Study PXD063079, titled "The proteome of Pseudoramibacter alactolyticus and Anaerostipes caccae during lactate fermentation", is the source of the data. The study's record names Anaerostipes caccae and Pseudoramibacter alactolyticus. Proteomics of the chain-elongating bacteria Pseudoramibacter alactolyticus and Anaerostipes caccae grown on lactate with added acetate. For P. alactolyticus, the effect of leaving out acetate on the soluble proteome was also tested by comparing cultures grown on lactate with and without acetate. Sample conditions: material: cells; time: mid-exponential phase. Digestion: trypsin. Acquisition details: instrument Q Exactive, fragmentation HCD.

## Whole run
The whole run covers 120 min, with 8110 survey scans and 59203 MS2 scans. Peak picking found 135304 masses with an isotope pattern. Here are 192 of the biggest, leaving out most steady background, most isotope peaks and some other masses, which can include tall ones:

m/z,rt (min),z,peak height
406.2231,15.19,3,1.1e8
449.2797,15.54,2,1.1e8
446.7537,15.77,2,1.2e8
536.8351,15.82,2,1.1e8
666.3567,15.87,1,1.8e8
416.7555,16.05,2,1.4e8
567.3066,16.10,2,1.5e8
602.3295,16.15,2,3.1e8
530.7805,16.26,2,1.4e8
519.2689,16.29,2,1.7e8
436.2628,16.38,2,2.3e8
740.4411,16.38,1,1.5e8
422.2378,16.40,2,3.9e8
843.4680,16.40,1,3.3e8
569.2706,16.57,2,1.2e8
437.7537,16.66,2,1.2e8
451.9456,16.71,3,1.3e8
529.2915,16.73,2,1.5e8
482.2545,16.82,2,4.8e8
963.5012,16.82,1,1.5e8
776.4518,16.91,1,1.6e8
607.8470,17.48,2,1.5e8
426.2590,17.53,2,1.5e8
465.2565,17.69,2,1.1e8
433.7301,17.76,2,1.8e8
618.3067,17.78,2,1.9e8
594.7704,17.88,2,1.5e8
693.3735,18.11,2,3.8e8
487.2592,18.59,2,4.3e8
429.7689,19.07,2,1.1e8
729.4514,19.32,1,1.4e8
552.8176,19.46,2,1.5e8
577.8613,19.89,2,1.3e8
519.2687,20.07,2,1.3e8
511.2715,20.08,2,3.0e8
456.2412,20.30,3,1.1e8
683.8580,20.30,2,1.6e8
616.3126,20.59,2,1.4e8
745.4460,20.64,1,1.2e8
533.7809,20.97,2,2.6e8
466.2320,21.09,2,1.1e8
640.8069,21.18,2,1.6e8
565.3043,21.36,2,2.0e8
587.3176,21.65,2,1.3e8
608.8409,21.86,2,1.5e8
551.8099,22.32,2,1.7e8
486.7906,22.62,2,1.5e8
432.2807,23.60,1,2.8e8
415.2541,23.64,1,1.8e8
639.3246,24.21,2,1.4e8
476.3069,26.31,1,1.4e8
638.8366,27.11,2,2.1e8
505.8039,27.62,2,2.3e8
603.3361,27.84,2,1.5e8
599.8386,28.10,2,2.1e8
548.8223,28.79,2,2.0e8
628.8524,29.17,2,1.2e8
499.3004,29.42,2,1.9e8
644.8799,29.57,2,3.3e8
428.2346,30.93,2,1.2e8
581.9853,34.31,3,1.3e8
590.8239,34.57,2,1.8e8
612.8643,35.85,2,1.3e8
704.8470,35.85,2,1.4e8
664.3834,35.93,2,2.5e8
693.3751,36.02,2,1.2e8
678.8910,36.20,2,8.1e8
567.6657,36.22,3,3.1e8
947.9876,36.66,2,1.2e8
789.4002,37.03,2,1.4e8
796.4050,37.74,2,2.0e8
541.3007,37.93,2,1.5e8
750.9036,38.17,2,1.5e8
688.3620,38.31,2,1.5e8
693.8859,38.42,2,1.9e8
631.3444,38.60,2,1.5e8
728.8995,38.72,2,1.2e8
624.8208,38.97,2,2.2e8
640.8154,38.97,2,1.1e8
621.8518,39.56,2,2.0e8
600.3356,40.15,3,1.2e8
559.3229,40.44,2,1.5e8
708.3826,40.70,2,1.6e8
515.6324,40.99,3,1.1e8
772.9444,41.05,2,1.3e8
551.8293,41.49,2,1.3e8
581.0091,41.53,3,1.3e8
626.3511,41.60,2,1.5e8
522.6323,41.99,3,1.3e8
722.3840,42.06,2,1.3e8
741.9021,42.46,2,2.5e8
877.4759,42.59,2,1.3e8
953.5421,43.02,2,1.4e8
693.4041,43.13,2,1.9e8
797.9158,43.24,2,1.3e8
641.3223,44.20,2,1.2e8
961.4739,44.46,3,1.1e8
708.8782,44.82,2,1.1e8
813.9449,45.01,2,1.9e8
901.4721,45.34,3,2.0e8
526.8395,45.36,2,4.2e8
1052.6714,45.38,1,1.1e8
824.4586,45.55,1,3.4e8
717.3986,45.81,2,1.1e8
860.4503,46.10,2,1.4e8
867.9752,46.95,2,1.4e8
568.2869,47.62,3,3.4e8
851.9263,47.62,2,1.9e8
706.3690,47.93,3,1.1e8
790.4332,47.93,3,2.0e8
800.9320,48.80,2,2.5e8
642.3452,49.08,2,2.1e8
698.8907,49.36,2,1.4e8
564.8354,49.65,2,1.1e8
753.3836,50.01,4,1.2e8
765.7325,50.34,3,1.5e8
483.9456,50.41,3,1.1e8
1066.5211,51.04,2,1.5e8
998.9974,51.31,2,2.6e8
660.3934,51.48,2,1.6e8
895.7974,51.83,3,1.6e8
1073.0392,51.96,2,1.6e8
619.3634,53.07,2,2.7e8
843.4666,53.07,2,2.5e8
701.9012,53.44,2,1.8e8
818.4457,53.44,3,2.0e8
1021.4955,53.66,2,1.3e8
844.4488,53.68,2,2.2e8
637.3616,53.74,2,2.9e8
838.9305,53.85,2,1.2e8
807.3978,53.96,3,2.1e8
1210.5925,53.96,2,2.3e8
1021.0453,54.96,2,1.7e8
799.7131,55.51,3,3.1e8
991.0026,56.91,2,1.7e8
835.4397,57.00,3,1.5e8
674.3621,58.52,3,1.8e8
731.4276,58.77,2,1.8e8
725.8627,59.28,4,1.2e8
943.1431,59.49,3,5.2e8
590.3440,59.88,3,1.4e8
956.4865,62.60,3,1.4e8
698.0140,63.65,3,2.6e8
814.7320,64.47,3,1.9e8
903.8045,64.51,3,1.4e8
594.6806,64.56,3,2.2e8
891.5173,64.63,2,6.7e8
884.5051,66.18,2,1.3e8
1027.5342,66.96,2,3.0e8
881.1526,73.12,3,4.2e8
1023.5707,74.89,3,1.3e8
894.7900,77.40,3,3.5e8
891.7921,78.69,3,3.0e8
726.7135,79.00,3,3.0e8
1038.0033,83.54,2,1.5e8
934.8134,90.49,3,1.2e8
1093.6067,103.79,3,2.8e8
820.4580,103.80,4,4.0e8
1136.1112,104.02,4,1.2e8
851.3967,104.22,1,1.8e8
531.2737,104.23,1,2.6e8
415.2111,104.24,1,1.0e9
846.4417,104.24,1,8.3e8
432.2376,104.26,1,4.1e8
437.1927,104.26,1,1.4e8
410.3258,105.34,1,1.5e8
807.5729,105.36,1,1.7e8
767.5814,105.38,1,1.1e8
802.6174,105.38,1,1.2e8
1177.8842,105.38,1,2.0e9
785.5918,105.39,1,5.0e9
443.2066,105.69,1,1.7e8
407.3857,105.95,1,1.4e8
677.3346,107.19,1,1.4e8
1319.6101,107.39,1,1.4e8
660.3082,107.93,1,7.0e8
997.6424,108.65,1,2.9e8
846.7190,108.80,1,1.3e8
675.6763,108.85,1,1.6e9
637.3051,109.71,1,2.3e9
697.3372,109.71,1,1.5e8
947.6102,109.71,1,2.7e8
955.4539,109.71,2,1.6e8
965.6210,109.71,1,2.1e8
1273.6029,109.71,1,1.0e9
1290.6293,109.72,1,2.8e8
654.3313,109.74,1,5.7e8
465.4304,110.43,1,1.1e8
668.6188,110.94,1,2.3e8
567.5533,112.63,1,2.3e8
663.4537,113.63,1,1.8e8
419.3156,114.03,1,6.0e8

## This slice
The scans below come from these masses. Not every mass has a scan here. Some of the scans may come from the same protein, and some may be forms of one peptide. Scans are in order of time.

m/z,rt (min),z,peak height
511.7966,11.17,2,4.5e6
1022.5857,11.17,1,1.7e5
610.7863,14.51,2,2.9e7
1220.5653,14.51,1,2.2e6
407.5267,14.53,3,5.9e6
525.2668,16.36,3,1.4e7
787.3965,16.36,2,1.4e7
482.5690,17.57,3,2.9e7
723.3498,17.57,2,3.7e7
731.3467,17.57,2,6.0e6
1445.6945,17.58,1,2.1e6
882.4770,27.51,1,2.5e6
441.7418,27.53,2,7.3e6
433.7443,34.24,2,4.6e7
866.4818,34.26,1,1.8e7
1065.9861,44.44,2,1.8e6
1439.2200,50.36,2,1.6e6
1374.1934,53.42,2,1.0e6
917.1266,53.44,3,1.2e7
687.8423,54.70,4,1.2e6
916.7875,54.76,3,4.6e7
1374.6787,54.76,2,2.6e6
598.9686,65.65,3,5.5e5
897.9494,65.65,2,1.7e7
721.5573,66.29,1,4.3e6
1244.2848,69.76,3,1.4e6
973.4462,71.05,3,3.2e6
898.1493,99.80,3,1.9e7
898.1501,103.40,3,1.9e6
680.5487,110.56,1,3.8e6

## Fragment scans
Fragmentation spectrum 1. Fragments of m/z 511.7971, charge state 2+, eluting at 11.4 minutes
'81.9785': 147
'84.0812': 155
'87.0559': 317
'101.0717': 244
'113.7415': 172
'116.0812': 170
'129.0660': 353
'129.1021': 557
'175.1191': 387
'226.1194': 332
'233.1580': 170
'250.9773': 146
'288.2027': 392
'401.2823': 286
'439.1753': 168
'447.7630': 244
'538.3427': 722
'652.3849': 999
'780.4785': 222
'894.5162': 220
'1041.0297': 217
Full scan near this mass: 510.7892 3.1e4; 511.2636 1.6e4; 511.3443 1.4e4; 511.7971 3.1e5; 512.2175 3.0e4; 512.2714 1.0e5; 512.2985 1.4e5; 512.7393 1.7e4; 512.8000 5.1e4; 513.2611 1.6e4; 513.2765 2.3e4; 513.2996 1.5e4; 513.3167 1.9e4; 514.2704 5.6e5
Sequence: GANKNHIIR
Posterior probability: 99%
Source protein: Glycerol kinase (glpK, E6MJW5)
Peak labels: y1 175.1191 | y2 288.2027 | y3 401.2823 | y4 538.3427 | y5 652.3849 | y6 780.4785 | y7 894.5162 | y7++ 447.7630 | b2 129.0660 | a2 101.0717 | immonium K-NH3 84.0812 | immonium N 87.0559

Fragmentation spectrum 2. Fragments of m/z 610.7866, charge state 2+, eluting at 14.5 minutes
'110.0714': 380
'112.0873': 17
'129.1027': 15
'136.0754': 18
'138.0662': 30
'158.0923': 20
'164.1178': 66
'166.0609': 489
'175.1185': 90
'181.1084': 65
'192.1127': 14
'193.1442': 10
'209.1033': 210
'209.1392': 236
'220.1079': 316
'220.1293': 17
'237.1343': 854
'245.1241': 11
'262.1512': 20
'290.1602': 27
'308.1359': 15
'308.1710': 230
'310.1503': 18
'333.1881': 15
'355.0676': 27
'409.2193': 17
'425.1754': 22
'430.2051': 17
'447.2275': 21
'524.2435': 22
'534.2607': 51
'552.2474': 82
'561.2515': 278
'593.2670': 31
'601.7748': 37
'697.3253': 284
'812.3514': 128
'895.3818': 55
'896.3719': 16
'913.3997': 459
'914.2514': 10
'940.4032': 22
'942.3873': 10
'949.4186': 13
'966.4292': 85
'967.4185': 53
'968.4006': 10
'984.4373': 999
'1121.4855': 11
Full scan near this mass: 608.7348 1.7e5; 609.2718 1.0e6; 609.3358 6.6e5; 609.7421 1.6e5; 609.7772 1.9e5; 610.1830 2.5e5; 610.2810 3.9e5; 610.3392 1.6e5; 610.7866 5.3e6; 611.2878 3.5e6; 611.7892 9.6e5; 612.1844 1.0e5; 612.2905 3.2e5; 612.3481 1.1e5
Sequence: VHATDYSNASR
Posterior probability: 99%
Source protein: Glycerol kinase (glpK, E6MJW5)
Peak labels: y1 175.1185 | y2 262.1512 | y3 333.1881 | y4 447.2275 | y5 534.2607 | y6 697.3253 | y7 812.3514 | y8 913.3997 | y9 984.4373 | y10 1121.4855 | y10++ 561.2515 | b2 237.1343 | b3 308.1710 | b4 409.2193 | b5 524.2435 | y1-NH3 158.0923 | y2-NH3 245.1241 | y4-NH3 430.2051 | y8-H2O 895.3818 | y8-NH3 896.3719 | y9-H2O 966.4292 | y9-NH3 967.4185 | y10-H2O++ 552.2474 | b3-H2O 290.1602 | b9-NH3 942.3873 | a2 209.1392 | p-H2O++ 601.7748 | HA-CO internal 181.1084 | HA internal 209.1033 | HAT internal 310.1503 | HATD internal 425.1754 | immonium H 110.0714 | immonium R-NH3 112.0873 | immonium Y 136.0754

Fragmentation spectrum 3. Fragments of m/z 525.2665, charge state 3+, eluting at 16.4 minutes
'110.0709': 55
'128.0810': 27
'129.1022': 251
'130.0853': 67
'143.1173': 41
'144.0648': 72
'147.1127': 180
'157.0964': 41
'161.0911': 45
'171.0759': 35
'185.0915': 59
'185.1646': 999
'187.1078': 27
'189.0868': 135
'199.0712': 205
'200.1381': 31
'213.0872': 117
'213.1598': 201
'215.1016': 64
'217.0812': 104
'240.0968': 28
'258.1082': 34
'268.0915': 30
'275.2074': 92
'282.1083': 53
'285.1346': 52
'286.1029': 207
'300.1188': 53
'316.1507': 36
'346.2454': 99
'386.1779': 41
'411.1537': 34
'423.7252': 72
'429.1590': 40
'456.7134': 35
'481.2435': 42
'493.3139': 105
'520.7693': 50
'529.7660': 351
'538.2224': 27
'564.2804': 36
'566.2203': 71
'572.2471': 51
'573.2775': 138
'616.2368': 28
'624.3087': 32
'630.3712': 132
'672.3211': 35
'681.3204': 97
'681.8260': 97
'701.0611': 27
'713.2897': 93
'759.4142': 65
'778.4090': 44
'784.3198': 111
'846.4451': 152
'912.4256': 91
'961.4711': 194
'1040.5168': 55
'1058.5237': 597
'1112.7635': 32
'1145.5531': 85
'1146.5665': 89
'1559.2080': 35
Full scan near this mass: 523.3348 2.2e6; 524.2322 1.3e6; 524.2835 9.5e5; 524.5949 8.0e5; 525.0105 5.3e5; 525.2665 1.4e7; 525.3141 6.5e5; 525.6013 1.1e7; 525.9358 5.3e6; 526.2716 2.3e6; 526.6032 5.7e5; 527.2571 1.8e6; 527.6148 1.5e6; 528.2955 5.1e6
Sequence: LVDTSPDSEHFAKK
Posterior probability: 99%
Source protein: Glycerol kinase (glpK, E6MJW5)
Peak labels: y1 147.1127 | y2 275.2074 | y3 346.2454 | y4 493.3139 | y5 630.3712 | y6 759.4142 | y7 846.4451 | y7++ 423.7252 | y8 961.4711 | y8++ 481.2435 | y9 1058.5237 | y9++ 529.7660 | y10 1145.5531 | y10++ 573.2775 | y12++ 681.3204 | b2 213.1598 | y1-H2O 129.1022 | y1-NH3 130.0853 | y9-H2O 1040.5168 | y10-H2O++ 564.2804 | y12-H2O++ 672.3211 | a2 185.1646 | SP-CO internal 157.0964 | TS-CO internal 161.0911 | TS-H2O internal 171.0759 | SP internal 185.0915 | VD-CO internal 187.1078 | TS internal 189.0868 | DT-H2O internal 199.0712 | AK internal 200.1381 | PD internal 213.0872 | VD internal 215.1016 | DT internal 217.0812 | SPD-H2O internal 282.1083 | HF internal 285.1346 | SPD internal 300.1188 | VDT internal 316.1507 | PDSE internal 429.1590 | PDSEH internal 566.2203 | PDSEHF internal 713.2897 | immonium H 110.0709 | y12++ isotope 681.8260 | y10 isotope 1146.5665

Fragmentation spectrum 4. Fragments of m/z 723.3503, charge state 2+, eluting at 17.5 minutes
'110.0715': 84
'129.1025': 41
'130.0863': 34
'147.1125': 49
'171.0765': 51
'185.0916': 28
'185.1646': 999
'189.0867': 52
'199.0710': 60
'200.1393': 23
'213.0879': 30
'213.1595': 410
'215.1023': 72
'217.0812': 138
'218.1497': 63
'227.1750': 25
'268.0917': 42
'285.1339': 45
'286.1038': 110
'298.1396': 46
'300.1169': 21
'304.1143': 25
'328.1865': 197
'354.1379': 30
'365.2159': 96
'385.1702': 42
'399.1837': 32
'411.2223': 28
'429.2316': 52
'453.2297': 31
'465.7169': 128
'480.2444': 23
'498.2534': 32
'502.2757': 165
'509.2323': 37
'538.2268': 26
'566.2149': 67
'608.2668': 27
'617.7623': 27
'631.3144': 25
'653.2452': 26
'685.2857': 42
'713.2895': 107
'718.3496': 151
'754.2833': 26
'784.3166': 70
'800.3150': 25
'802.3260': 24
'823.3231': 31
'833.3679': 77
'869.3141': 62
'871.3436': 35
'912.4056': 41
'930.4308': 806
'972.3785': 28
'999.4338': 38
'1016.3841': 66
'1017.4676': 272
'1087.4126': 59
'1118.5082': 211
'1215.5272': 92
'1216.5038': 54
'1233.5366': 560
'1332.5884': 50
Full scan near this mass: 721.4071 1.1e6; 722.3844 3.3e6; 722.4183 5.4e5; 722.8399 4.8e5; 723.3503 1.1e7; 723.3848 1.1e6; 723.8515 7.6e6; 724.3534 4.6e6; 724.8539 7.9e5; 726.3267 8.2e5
Relative to scan 3, the neutral mass is about 128.09 Da lighter. Shared peaks include scan 3's b2 and y1. Moved by the same mass: scan 3's y3 to 218.1497 (y2 here), y4 to 365.2159 (y3 here), y5 to 502.2757 (y4 here), y6 to 631.3144 (y5 here), y7 to 718.3496 (y6 here).
Sequence: LVDTSPDSEHFAK
Posterior probability: 99%
Source protein: Glycerol kinase (glpK, E6MJW5)
Peak labels: y1 147.1125 | y2 218.1497 | y3 365.2159 | y4 502.2757 | y5 631.3144 | y6 718.3496 | y7 833.3679 | y8 930.4308 | y8++ 465.7169 | y9 1017.4676 | y9++ 509.2323 | y10 1118.5082 | y11 1233.5366 | y12 1332.5884 | b2 213.1595 | b3 328.1865 | b4 429.2316 | y1-H2O 129.1025 | y1-NH3 130.0863 | y2-H2O 200.1393 | y8-H2O 912.4056 | y11-H2O 1215.5272 | y11-NH3 1216.5038 | y11-H2O++ 608.2668 | b4-H2O 411.2223 | b5-H2O 498.2534 | a2 185.1646 | TS-H2O internal 171.0765 | SP internal 185.0916 | TS internal 189.0867 | DT-H2O internal 199.0710 | PD internal 213.0879 | VD internal 215.1023 | DT internal 217.0812 | HF internal 285.1339 | DTS-H2O internal 286.1038 | SPD internal 300.1169 | DTS internal 304.1143 | SEH internal 354.1379 | PDSEH internal 566.2149 | PDSEHF internal 713.2895 | immonium H 110.0715

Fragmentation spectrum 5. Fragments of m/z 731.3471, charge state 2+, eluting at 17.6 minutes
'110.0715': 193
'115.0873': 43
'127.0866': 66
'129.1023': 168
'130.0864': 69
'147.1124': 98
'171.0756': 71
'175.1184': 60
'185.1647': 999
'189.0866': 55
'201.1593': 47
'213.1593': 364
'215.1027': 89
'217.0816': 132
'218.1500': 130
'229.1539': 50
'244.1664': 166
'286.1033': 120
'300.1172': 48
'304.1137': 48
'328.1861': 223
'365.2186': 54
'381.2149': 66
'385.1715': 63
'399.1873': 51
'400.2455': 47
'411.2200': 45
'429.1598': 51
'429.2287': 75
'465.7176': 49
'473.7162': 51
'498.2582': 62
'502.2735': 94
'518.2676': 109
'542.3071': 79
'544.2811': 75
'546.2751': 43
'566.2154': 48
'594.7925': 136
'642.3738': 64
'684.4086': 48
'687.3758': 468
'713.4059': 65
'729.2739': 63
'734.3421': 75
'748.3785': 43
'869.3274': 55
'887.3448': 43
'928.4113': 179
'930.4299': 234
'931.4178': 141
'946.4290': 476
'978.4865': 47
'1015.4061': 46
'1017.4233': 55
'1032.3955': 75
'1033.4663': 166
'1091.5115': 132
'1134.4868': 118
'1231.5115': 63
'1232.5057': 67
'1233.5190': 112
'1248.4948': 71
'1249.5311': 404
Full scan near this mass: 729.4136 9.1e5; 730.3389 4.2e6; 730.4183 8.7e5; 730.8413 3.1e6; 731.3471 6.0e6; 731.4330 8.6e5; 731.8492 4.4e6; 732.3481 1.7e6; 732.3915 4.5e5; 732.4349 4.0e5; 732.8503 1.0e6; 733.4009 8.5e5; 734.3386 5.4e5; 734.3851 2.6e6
Compared with scan 4, the neutral mass is about 15.99 Da heavier. Recurring here: that scan's b2, b3, b4, y1, y2 and y3. Moved by the same mass, divided by the ion's charge: scan 4's y4 to 518.2676, y6 to 734.3421, y8 to 946.4290, y8++ to 473.7162, y9 to 1033.4663.
Sequence: LVDTSPDSEH[+15.9949]FAK
Posterior probability: 65%
Source protein: Glycerol kinase (glpK, E6MJW5), if the peptide is right
Peak labels: y1 147.1124 | y2 218.1500 | y3 365.2186 | y4 518.2676 | y6 734.3421 | y8 946.4290 | y8++ 473.7162 | y9 1033.4663 | y10 1134.4868 | y11 1249.5311 | b2 213.1593 | b3 328.1861 | b4 429.2287 | y1-H2O 129.1023 | y1-NH3 130.0864 | y8-H2O 928.4113 | y11-H2O 1231.5115 | y11-NH3 1232.5057 | b4-H2O 411.2200 | b5-H2O 498.2582 | a2 185.1647 | TS-H2O internal 171.0756 | TS internal 189.0866 | VD internal 215.1027 | DT internal 217.0816 | DTS-H2O internal 286.1033 | SPD internal 300.1172 | DTS internal 304.1137 | PDSE internal 429.1598 | immonium H 110.0715

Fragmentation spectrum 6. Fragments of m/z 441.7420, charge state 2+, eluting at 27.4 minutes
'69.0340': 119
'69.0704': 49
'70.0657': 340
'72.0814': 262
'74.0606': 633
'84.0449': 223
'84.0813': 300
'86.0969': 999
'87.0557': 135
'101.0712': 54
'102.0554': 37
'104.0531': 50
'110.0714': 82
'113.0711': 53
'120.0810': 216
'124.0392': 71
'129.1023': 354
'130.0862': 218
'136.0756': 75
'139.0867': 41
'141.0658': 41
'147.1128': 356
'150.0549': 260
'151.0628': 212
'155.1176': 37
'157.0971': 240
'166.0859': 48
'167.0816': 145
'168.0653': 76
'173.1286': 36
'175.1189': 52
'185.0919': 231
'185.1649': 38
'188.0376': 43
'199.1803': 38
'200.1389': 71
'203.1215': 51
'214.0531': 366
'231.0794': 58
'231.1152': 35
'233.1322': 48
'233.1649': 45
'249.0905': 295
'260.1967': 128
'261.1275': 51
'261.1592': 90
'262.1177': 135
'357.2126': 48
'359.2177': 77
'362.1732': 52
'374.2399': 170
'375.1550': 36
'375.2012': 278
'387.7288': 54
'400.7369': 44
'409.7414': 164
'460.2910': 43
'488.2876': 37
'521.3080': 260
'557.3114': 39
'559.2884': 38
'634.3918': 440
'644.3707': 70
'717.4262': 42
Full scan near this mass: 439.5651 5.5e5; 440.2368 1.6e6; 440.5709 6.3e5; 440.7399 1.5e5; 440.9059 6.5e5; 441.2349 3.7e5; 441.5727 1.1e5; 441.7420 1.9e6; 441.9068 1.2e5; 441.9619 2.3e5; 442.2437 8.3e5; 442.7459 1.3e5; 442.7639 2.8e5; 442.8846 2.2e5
Sequence: TM[+15.9949]LFNIK
Posterior probability: 99%
Source protein: Glycerol kinase (glpK, E6MJW5)
Peak labels: y1 147.1128 | y2 260.1967 | y3 374.2399 | y4 521.3080 | y4++ 261.1592 | y5 634.3918 | b2 249.0905 | b3 362.1732 | y1-H2O 129.1023 | y1-NH3 130.0862 | y3-NH3 357.2126 | y6-CH4SO 717.4262 | b2-CH4SO 185.0919 | b2-H2O 231.0794 | b5-CH4SO 559.2884 | a1 74.0606 | p-CH4SO++ 409.7414 | M[+15.9949]L-CO internal 233.1322 | M[+15.9949]L internal 261.1275 | FN internal 262.1177 | LFN internal 375.2012 | LFNI internal 488.2876 | immonium K-NH3 84.0813 | immonium L/I 86.0969 | immonium N 87.0557 | immonium M 104.0531 | immonium F 120.0810

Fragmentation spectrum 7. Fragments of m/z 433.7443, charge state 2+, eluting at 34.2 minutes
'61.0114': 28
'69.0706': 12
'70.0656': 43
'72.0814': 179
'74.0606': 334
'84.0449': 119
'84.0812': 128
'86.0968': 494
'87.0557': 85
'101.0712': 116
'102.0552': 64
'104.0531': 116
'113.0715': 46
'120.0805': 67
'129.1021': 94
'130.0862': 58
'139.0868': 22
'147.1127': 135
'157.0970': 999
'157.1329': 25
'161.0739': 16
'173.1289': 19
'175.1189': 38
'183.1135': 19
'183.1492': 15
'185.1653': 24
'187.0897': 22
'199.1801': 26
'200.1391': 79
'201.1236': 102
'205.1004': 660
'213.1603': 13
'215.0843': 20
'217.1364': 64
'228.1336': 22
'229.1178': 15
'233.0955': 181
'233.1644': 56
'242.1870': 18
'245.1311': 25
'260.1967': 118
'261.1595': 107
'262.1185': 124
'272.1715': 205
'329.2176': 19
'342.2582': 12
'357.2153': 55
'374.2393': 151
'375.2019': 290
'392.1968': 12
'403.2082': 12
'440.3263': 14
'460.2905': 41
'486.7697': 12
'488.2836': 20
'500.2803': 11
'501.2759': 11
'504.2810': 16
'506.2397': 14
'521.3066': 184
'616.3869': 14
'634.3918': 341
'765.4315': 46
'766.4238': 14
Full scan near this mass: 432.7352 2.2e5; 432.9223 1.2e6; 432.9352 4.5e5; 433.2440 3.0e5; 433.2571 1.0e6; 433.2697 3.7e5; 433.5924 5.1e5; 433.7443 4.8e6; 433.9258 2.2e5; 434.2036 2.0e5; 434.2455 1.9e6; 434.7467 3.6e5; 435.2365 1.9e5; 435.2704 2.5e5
Compared with scan 6, the neutral mass is about 16.00 Da lighter. The peaks in common include scan 6's y1, y2, y3, y4, y4++ and y5. Shifted by that mass: scan 6's b2 to 233.0955.
Sequence: TMLFNIK
Posterior probability: 99%
Source protein: Glycerol kinase (glpK, E6MJW5)
Peak labels: y1 147.1127 | y2 260.1967 | y3 374.2393 | y4 521.3066 | y4++ 261.1595 | y5 634.3918 | y6 765.4315 | b2 233.0955 | y1-H2O 129.1021 | y1-NH3 130.0862 | y2-H2O 242.1870 | y3-NH3 357.2153 | y4-NH3 504.2810 | b2-H2O 215.0843 | a1 74.0606 | a2 205.1004 | NI-CO internal 200.1391 | ML-CO internal 217.1364 | NI internal 228.1336 | ML internal 245.1311 | FN internal 262.1185 | LFN internal 375.2019 | MLF internal 392.1968 | LFNI internal 488.2836 | MLFN internal 506.2397 | immonium K-NH3 84.0812 | immonium L/I 86.0968 | immonium N 87.0557 | immonium M 104.0531 | immonium F 120.0805

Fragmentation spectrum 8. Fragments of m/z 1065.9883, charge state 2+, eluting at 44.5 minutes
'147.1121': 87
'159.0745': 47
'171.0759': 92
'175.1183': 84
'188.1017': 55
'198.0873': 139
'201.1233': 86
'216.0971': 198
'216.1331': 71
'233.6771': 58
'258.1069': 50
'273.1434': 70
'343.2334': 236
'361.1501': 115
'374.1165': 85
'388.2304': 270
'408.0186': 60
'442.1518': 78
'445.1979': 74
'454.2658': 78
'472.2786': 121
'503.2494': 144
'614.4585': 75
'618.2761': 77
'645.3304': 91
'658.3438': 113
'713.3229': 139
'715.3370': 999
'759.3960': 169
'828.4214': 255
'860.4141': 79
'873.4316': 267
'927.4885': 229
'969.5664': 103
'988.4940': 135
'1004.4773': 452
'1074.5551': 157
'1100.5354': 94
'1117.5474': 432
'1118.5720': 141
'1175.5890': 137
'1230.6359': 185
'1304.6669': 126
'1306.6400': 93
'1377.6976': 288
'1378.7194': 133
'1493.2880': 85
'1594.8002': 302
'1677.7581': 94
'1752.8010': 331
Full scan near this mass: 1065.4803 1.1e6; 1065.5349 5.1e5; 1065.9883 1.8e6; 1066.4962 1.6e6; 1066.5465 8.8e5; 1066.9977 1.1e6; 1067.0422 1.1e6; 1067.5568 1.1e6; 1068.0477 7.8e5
Sequence: NTYGTGC[+57.0215]FLLMNTGEEPVK
Posterior probability: 90%
Source protein: Glycerol kinase (glpK, E6MJW5)
Peak labels: y1 147.1121 | y3 343.2334 | y4 472.2786 | y6 658.3438 | y7 759.3960 | y8 873.4316 | y9 1004.4773 | y10 1117.5474 | y11 1230.6359 | y12 1377.6976 | y16 1752.8010 | b2 216.0971 | y4-H2O 454.2658 | y10-NH3 1100.5354 | b2-H2O 198.0873 | b3-H2O 361.1501 | a2 188.1017 | GT internal 159.0745

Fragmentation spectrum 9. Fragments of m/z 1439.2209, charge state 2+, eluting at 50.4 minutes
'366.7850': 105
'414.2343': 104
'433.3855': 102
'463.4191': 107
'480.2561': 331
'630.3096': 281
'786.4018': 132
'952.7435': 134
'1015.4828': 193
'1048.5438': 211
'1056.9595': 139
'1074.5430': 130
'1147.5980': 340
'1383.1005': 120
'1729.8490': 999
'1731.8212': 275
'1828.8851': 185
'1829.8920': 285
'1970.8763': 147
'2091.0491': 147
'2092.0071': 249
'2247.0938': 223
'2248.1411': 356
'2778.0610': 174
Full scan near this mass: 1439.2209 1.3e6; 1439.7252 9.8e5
Sequence: KVADTN[+0.9840]GVYVVPAFTGLGAPHWDAYAR picked at isotope +1
Posterior probability: 90%
Source protein: Glycerol kinase (glpK, E6MJW5)
Peak labels: y4 480.2561 | y8 1015.4828 | y16 1729.8490 | y19 2091.0491 | b4 414.2343 | b6 630.3096 | b8 786.4018 | b10 1048.5438 | b11 1147.5980

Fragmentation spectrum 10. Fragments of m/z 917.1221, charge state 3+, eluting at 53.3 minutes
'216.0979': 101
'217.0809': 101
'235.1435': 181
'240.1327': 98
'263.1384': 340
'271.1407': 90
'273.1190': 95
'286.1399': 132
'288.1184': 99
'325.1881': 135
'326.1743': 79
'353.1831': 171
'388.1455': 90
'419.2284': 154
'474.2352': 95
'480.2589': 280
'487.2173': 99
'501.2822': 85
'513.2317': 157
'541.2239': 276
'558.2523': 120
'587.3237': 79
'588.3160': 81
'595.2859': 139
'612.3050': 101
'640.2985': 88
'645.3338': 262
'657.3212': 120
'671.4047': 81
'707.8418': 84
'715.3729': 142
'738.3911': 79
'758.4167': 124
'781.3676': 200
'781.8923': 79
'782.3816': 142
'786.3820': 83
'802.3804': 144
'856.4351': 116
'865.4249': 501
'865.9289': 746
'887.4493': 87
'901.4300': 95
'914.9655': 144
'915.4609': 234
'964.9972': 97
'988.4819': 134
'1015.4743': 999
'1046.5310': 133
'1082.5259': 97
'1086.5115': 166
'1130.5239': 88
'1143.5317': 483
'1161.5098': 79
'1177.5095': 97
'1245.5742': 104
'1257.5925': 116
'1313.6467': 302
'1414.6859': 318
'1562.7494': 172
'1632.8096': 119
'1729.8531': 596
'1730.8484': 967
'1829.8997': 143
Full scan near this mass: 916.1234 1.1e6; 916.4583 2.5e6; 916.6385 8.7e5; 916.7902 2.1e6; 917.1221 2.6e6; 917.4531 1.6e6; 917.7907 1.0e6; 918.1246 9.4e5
Sequence: VADTNGVYVVPAFTGLGAPHWDAYAR picked at isotope +2
Posterior probability: 85%
Could also be: VADTN[+0.9840]GVYVVPAFTGLGAPHWDAYAR picked at isotope +1 (confidence 10%)
Source protein: Glycerol kinase (glpK, E6MJW5)
Peak labels (first sequence): y4 480.2589 | y5 595.2859 | y6 781.3676 | y8 1015.4743 | y9 1086.5115 | y10 1143.5317 | y12 1313.6467 | y13 1414.6859 | y13++ 707.8418 | y15 1632.8096 | y16 1729.8531 | y16++ 865.4249 | y17++ 914.9655 | b3 286.1399 | b6 558.2523 | b7 657.3212 | y16-H2O++ 856.4351 | b6-NH3 541.2239 | b7-NH3 640.2985 | b8-H2O 802.3804 | b9-H2O 901.4300 | TN internal 216.0979 | DT internal 217.0809 | VY-CO internal 235.1435 | VY internal 263.1384 | NGV internal 271.1407 | TNG internal 273.1190 | ADT internal 288.1184 | DTNG internal 388.1455 | GVYV internal 419.2284 | PAFTG internal 474.2352 | PAFTGL internal 587.3237 | y16++ isotope 865.9289 | y17++ isotope 915.4609 | y16 isotope 1730.8484

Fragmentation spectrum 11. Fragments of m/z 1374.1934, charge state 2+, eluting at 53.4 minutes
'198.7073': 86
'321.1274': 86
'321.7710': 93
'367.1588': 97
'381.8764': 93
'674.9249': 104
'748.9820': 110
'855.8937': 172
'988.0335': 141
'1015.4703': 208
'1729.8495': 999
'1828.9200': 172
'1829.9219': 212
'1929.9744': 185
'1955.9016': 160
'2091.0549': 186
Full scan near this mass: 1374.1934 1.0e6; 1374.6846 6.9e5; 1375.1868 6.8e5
Sequence: VADTNGVYVVPAFTGLGAPHWDAYAR
Posterior probability: 60%
Source protein: Glycerol kinase (glpK, E6MJW5), if the peptide is right
Peak labels: y8 1015.4703 | y16 1729.8495 | y17 1828.9200 | y19 2091.0549 | y17 isotope 1829.9219

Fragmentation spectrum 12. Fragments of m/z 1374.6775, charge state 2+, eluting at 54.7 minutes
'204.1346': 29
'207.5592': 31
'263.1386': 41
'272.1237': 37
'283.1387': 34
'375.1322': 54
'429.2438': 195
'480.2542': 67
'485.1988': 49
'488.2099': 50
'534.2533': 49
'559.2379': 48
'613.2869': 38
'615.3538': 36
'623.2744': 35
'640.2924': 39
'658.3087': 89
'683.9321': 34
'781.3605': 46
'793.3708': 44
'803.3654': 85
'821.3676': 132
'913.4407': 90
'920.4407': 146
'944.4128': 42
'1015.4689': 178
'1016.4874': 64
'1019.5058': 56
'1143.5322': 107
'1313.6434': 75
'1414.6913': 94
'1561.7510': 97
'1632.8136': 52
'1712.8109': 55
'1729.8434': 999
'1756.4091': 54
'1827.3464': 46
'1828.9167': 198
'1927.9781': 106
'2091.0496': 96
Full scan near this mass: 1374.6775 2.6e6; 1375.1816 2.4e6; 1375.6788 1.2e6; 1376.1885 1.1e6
Sequence: VADTN[+0.9840]GVYVVPAFTGLGAPHWDAYAR
Posterior probability: 85%
Source protein: Glycerol kinase (glpK, E6MJW5)
Peak labels: y4 480.2542 | y6 781.3605 | y8 1015.4689 | y10 1143.5322 | y12 1313.6434 | y13 1414.6913 | y14 1561.7510 | y15 1632.8136 | y16 1729.8434 | y17 1828.9167 | y18 1927.9781 | y19 2091.0496 | b6 559.2379 | b7 658.3087 | b8 821.3676 | b9 920.4407 | b10 1019.5058 | y16-NH3 1712.8109 | b7-H2O 640.2924 | b8-H2O 803.3654 | a8 793.3708 | VY internal 263.1386 | N[+0.9840]GV internal 272.1237

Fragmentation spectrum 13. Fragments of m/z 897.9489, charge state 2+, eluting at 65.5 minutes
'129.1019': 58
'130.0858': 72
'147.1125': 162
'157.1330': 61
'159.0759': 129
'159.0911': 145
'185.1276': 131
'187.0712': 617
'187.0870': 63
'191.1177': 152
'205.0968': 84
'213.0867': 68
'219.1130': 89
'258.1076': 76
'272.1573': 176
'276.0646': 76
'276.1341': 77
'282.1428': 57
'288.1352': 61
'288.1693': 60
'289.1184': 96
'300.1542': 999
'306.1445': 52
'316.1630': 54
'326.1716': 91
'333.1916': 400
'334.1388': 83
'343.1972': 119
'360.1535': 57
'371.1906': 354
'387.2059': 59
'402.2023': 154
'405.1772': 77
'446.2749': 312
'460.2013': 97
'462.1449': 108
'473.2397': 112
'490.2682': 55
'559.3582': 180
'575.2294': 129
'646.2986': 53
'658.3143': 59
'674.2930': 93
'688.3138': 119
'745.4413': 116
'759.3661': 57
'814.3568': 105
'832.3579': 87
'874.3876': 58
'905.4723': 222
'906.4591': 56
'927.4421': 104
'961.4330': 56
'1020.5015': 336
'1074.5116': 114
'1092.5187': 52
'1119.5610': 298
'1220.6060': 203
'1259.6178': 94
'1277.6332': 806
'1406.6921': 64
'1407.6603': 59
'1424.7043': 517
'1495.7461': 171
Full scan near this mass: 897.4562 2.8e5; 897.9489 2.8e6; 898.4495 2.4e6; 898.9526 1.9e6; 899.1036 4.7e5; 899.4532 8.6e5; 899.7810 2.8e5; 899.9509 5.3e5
Sequence: GELAFGTVDC[+57.0215]WLLWK
Posterior probability: 99%
Source protein: Glycerol kinase (glpK, E6MJW5)
Peak labels: y1 147.1125 | y2 333.1916 | y3 446.2749 | y4 559.3582 | y5 745.4413 | y6 905.4723 | y7 1020.5015 | y8 1119.5610 | y9 1220.6060 | y10 1277.6332 | y11 1424.7043 | y12 1495.7461 | b2 187.0712 | b3 300.1542 | b4 371.1906 | y1-H2O 129.1019 | y1-NH3 130.0858 | y2-NH3 316.1630 | y10-H2O 1259.6178 | y11-H2O 1406.6921 | y11-NH3 1407.6603 | b3-H2O 282.1428 | b7-H2O 658.3143 | a2 159.0759 | a3 272.1573 | a4 343.1972 | LA-CO internal 157.1330 | LA internal 185.1276 | AF-CO internal 191.1177 | FG internal 205.0968 | AF internal 219.1130 | DC[+57.0215] internal 276.0646 | AFG internal 276.1341 | FGT-H2O internal 288.1352 | FGT internal 306.1445 | C[+57.0215]WL internal 460.2013 | DC[+57.0215]W internal 462.1449 | DC[+57.0215]WL internal 575.2294 | immonium W 159.0911

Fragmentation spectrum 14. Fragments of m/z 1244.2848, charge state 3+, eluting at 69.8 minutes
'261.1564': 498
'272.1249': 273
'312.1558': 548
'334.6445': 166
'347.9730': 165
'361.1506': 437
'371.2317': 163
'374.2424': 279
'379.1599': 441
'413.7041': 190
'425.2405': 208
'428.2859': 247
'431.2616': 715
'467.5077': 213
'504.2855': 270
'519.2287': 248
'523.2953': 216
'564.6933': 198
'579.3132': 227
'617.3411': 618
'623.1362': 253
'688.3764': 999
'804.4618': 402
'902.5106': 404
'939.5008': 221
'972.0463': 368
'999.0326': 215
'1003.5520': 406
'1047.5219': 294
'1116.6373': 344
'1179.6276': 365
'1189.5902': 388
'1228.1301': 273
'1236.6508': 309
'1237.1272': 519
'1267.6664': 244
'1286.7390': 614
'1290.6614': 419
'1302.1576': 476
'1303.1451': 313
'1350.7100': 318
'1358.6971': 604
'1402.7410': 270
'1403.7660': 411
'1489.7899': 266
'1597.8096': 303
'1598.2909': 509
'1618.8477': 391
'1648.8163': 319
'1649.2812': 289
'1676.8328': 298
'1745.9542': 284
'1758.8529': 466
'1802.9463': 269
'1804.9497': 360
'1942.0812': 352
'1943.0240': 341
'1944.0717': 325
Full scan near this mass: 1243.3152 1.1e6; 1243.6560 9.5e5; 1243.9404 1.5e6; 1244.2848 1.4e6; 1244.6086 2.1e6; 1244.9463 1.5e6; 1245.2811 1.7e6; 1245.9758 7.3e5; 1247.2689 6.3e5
Sequence: NTYGTGC[+57.0215]FLLMNTGEEPVKSEN[+0.9840]GLLTTIAWGLGGK picked at isotope +1
Posterior probability: 90%
Source protein: Glycerol kinase (glpK, E6MJW5)
Peak labels: y3 261.1564 | y4 374.2424 | y5 431.2616 | y6 617.3411 | y7 688.3764 | y9 902.5106 | y10 1003.5520 | y11 1116.6373 | y13 1286.7390 | y17 1745.9542 | y19 1942.0812 | y23++ 1179.6276 | y24++ 1236.6508 | y25++ 1302.1576 | y26++ 1358.6971 | b3 379.1599 | y24-NH3++ 1228.1301 | b3-H2O 361.1506 | b5-H2O 519.2287

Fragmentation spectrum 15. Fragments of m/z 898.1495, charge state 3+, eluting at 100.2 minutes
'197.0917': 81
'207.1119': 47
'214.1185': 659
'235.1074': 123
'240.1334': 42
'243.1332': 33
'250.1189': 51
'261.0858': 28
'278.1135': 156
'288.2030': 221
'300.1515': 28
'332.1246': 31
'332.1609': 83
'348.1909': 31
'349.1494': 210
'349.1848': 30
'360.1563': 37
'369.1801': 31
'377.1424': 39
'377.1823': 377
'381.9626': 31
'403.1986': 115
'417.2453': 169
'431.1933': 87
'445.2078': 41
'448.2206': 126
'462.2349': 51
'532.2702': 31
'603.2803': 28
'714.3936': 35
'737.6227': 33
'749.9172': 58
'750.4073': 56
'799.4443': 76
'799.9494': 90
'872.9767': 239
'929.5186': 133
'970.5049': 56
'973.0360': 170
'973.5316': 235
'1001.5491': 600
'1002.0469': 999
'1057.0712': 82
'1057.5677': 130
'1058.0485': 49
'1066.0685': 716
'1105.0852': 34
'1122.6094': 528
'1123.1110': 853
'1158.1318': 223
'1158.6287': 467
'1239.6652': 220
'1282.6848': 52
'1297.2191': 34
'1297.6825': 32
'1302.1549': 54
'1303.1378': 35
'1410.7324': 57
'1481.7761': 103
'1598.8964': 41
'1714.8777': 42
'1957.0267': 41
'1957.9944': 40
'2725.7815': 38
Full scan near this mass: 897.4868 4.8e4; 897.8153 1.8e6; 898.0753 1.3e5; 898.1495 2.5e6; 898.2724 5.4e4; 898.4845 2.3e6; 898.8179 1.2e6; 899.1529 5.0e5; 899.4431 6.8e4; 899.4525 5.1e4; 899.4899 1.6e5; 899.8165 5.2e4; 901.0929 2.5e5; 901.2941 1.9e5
Sequence: VNYALEGSIFVAGAAIQWLRDELR picked at isotope +1
Posterior probability: 99%
Source protein: Glycerol kinase (glpK, E6MJW5)
Peak labels: y2 288.2030 | y3 417.2453 | y4 532.2702 | y12++ 714.3936 | y13++ 749.9172 | y14++ 799.4443 | y15++ 872.9767 | y16++ 929.5186 | y17++ 973.0360 | y18++ 1001.5491 | y19++ 1066.0685 | y20++ 1122.6094 | y21++ 1158.1318 | y22++ 1239.6652 | b2 214.1185 | b3 377.1823 | b4 448.2206 | y7-NH3 970.5049 | y10-NH3 1282.6848 | y12-NH3 1410.7324 | y13-NH3 1481.7761 | y19-H2O++ 1057.0712 | y19-NH3++ 1057.5677 | b2-NH3 197.0917 | b3-NH3 360.1563 | b4-NH3 431.1933 | a3 349.1848 | YA-CO internal 207.1119 | YA internal 235.1074 | LE internal 243.1332 | NY-CO internal 250.1189 | NY internal 278.1135 | YAL internal 348.1909 | NYA internal 349.1494 | NYAL internal 462.2349 | y14++ isotope 799.9494 | y17++ isotope 973.5316 | y18++ isotope 1002.0469 | y20++ isotope 1123.1110 | y21++ isotope 1158.6287

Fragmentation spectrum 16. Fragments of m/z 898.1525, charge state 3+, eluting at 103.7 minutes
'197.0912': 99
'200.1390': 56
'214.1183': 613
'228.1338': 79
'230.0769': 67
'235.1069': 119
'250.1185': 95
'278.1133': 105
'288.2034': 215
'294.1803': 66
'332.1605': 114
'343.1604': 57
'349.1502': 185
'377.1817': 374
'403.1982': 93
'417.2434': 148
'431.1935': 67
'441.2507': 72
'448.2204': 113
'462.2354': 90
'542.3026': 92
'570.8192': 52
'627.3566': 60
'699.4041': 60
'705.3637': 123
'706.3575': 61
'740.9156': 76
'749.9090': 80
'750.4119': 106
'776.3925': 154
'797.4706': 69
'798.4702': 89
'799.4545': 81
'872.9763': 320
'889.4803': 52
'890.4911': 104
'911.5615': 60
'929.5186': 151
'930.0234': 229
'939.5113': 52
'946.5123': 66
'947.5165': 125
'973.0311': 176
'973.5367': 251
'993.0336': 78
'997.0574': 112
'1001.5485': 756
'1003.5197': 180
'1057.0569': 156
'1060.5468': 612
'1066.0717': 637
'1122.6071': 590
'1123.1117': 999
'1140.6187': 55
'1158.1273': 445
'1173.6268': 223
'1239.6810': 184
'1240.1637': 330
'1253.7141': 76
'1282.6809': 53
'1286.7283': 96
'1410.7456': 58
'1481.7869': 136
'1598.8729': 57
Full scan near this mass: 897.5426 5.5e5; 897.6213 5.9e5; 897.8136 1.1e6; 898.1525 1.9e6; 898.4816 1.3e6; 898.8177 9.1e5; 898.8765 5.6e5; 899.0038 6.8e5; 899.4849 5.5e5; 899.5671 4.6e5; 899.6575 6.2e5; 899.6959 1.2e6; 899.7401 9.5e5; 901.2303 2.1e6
Sequence: VNYALEGSIFVAGAAIQWLRDELR picked at isotope +1
Posterior probability: 99%
Source protein: Glycerol kinase (glpK, E6MJW5)
Peak labels: y2 288.2034 | y3 417.2434 | y13++ 749.9090 | y14++ 799.4545 | y15++ 872.9763 | y16++ 929.5186 | y17++ 973.0311 | y18++ 1001.5485 | y19++ 1066.0717 | y20++ 1122.6071 | y21++ 1158.1273 | b2 214.1183 | b3 377.1817 | b4 448.2204 | y10-NH3 1282.6809 | y12-NH3 1410.7456 | y13-NH3 1481.7869 | y13-H2O++ 740.9156 | y18-NH3++ 993.0336 | y19-H2O++ 1057.0569 | b2-NH3 197.0912 | b4-NH3 431.1935 | VAG internal 228.1338 | YA internal 235.1069 | NY-CO internal 250.1185 | NY internal 278.1133 | NYA internal 349.1502 | NYAL internal 462.2354 | y13++ isotope 750.4119 | y16++ isotope 930.0234 | y17++ isotope 973.5367 | y20++ isotope 1123.1117

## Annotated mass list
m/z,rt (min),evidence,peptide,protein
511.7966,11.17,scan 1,GANKNHIIR,glpK
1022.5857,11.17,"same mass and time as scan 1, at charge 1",GANKNHIIR,glpK
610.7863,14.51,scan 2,VHATDYSNASR,glpK
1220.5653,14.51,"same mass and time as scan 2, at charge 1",VHATDYSNASR,glpK
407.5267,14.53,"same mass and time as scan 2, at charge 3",VHATDYSNASR,glpK
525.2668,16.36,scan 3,LVDTSPDSEHFAKK,glpK
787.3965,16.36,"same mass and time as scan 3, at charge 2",LVDTSPDSEHFAKK,glpK
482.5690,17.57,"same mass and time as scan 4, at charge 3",LVDTSPDSEHFAK,glpK
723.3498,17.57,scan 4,LVDTSPDSEHFAK,glpK
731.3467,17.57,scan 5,LVDTSPDSEH[+15.9949]FAK (uncertain),"glpK, if the peptide is right"
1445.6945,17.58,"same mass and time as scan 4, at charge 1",LVDTSPDSEHFAK,glpK
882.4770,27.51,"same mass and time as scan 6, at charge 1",TM[+15.9949]LFNIK,glpK
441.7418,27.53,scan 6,TM[+15.9949]LFNIK,glpK
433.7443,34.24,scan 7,TMLFNIK,glpK
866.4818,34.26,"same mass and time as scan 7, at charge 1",TMLFNIK,glpK
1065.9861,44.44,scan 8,NTYGTGC[+57.0215]FLLMNTGEEPVK,glpK
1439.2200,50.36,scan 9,KVADTN[+0.9840]GVYVVPAFTGLGAPHWDAYAR picked at isotope +1,glpK
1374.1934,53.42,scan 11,VADTNGVYVVPAFTGLGAPHWDAYAR (uncertain),"glpK, if the peptide is right"
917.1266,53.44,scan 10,VADTNGVYVVPAFTGLGAPHWDAYAR picked at isotope +2,glpK
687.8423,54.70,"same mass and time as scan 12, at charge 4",VADTN[+0.9840]GVYVVPAFTGLGAPHWDAYAR,glpK
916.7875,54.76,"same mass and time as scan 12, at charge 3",VADTN[+0.9840]GVYVVPAFTGLGAPHWDAYAR,glpK
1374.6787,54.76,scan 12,VADTN[+0.9840]GVYVVPAFTGLGAPHWDAYAR,glpK
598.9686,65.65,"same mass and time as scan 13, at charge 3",GELAFGTVDC[+57.0215]WLLWK,glpK
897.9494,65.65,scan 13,GELAFGTVDC[+57.0215]WLLWK,glpK
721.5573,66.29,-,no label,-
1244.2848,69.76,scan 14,NTYGTGC[+57.0215]FLLMNTGEEPVKSEN[+0.9840]GLLTTIAWGLGGK picked at isotope +1,glpK
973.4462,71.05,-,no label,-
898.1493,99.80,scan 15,VNYALEGSIFVAGAAIQWLRDELR picked at isotope +1,glpK
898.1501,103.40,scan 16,VNYALEGSIFVAGAAIQWLRDELR picked at isotope +1,glpK
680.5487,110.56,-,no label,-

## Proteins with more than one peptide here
- Scans 1, 2, 3, 4, 6, 7, 8, 9, 10, 12, 13, 14, 15 and 16: 11 peptides of Glycerol kinase (glpK, E6MJW5). These scans cover residues 158-172, 178-195, 261-359 and 368-376 of its 502 residues. Scans 5 and 11 may belong here too.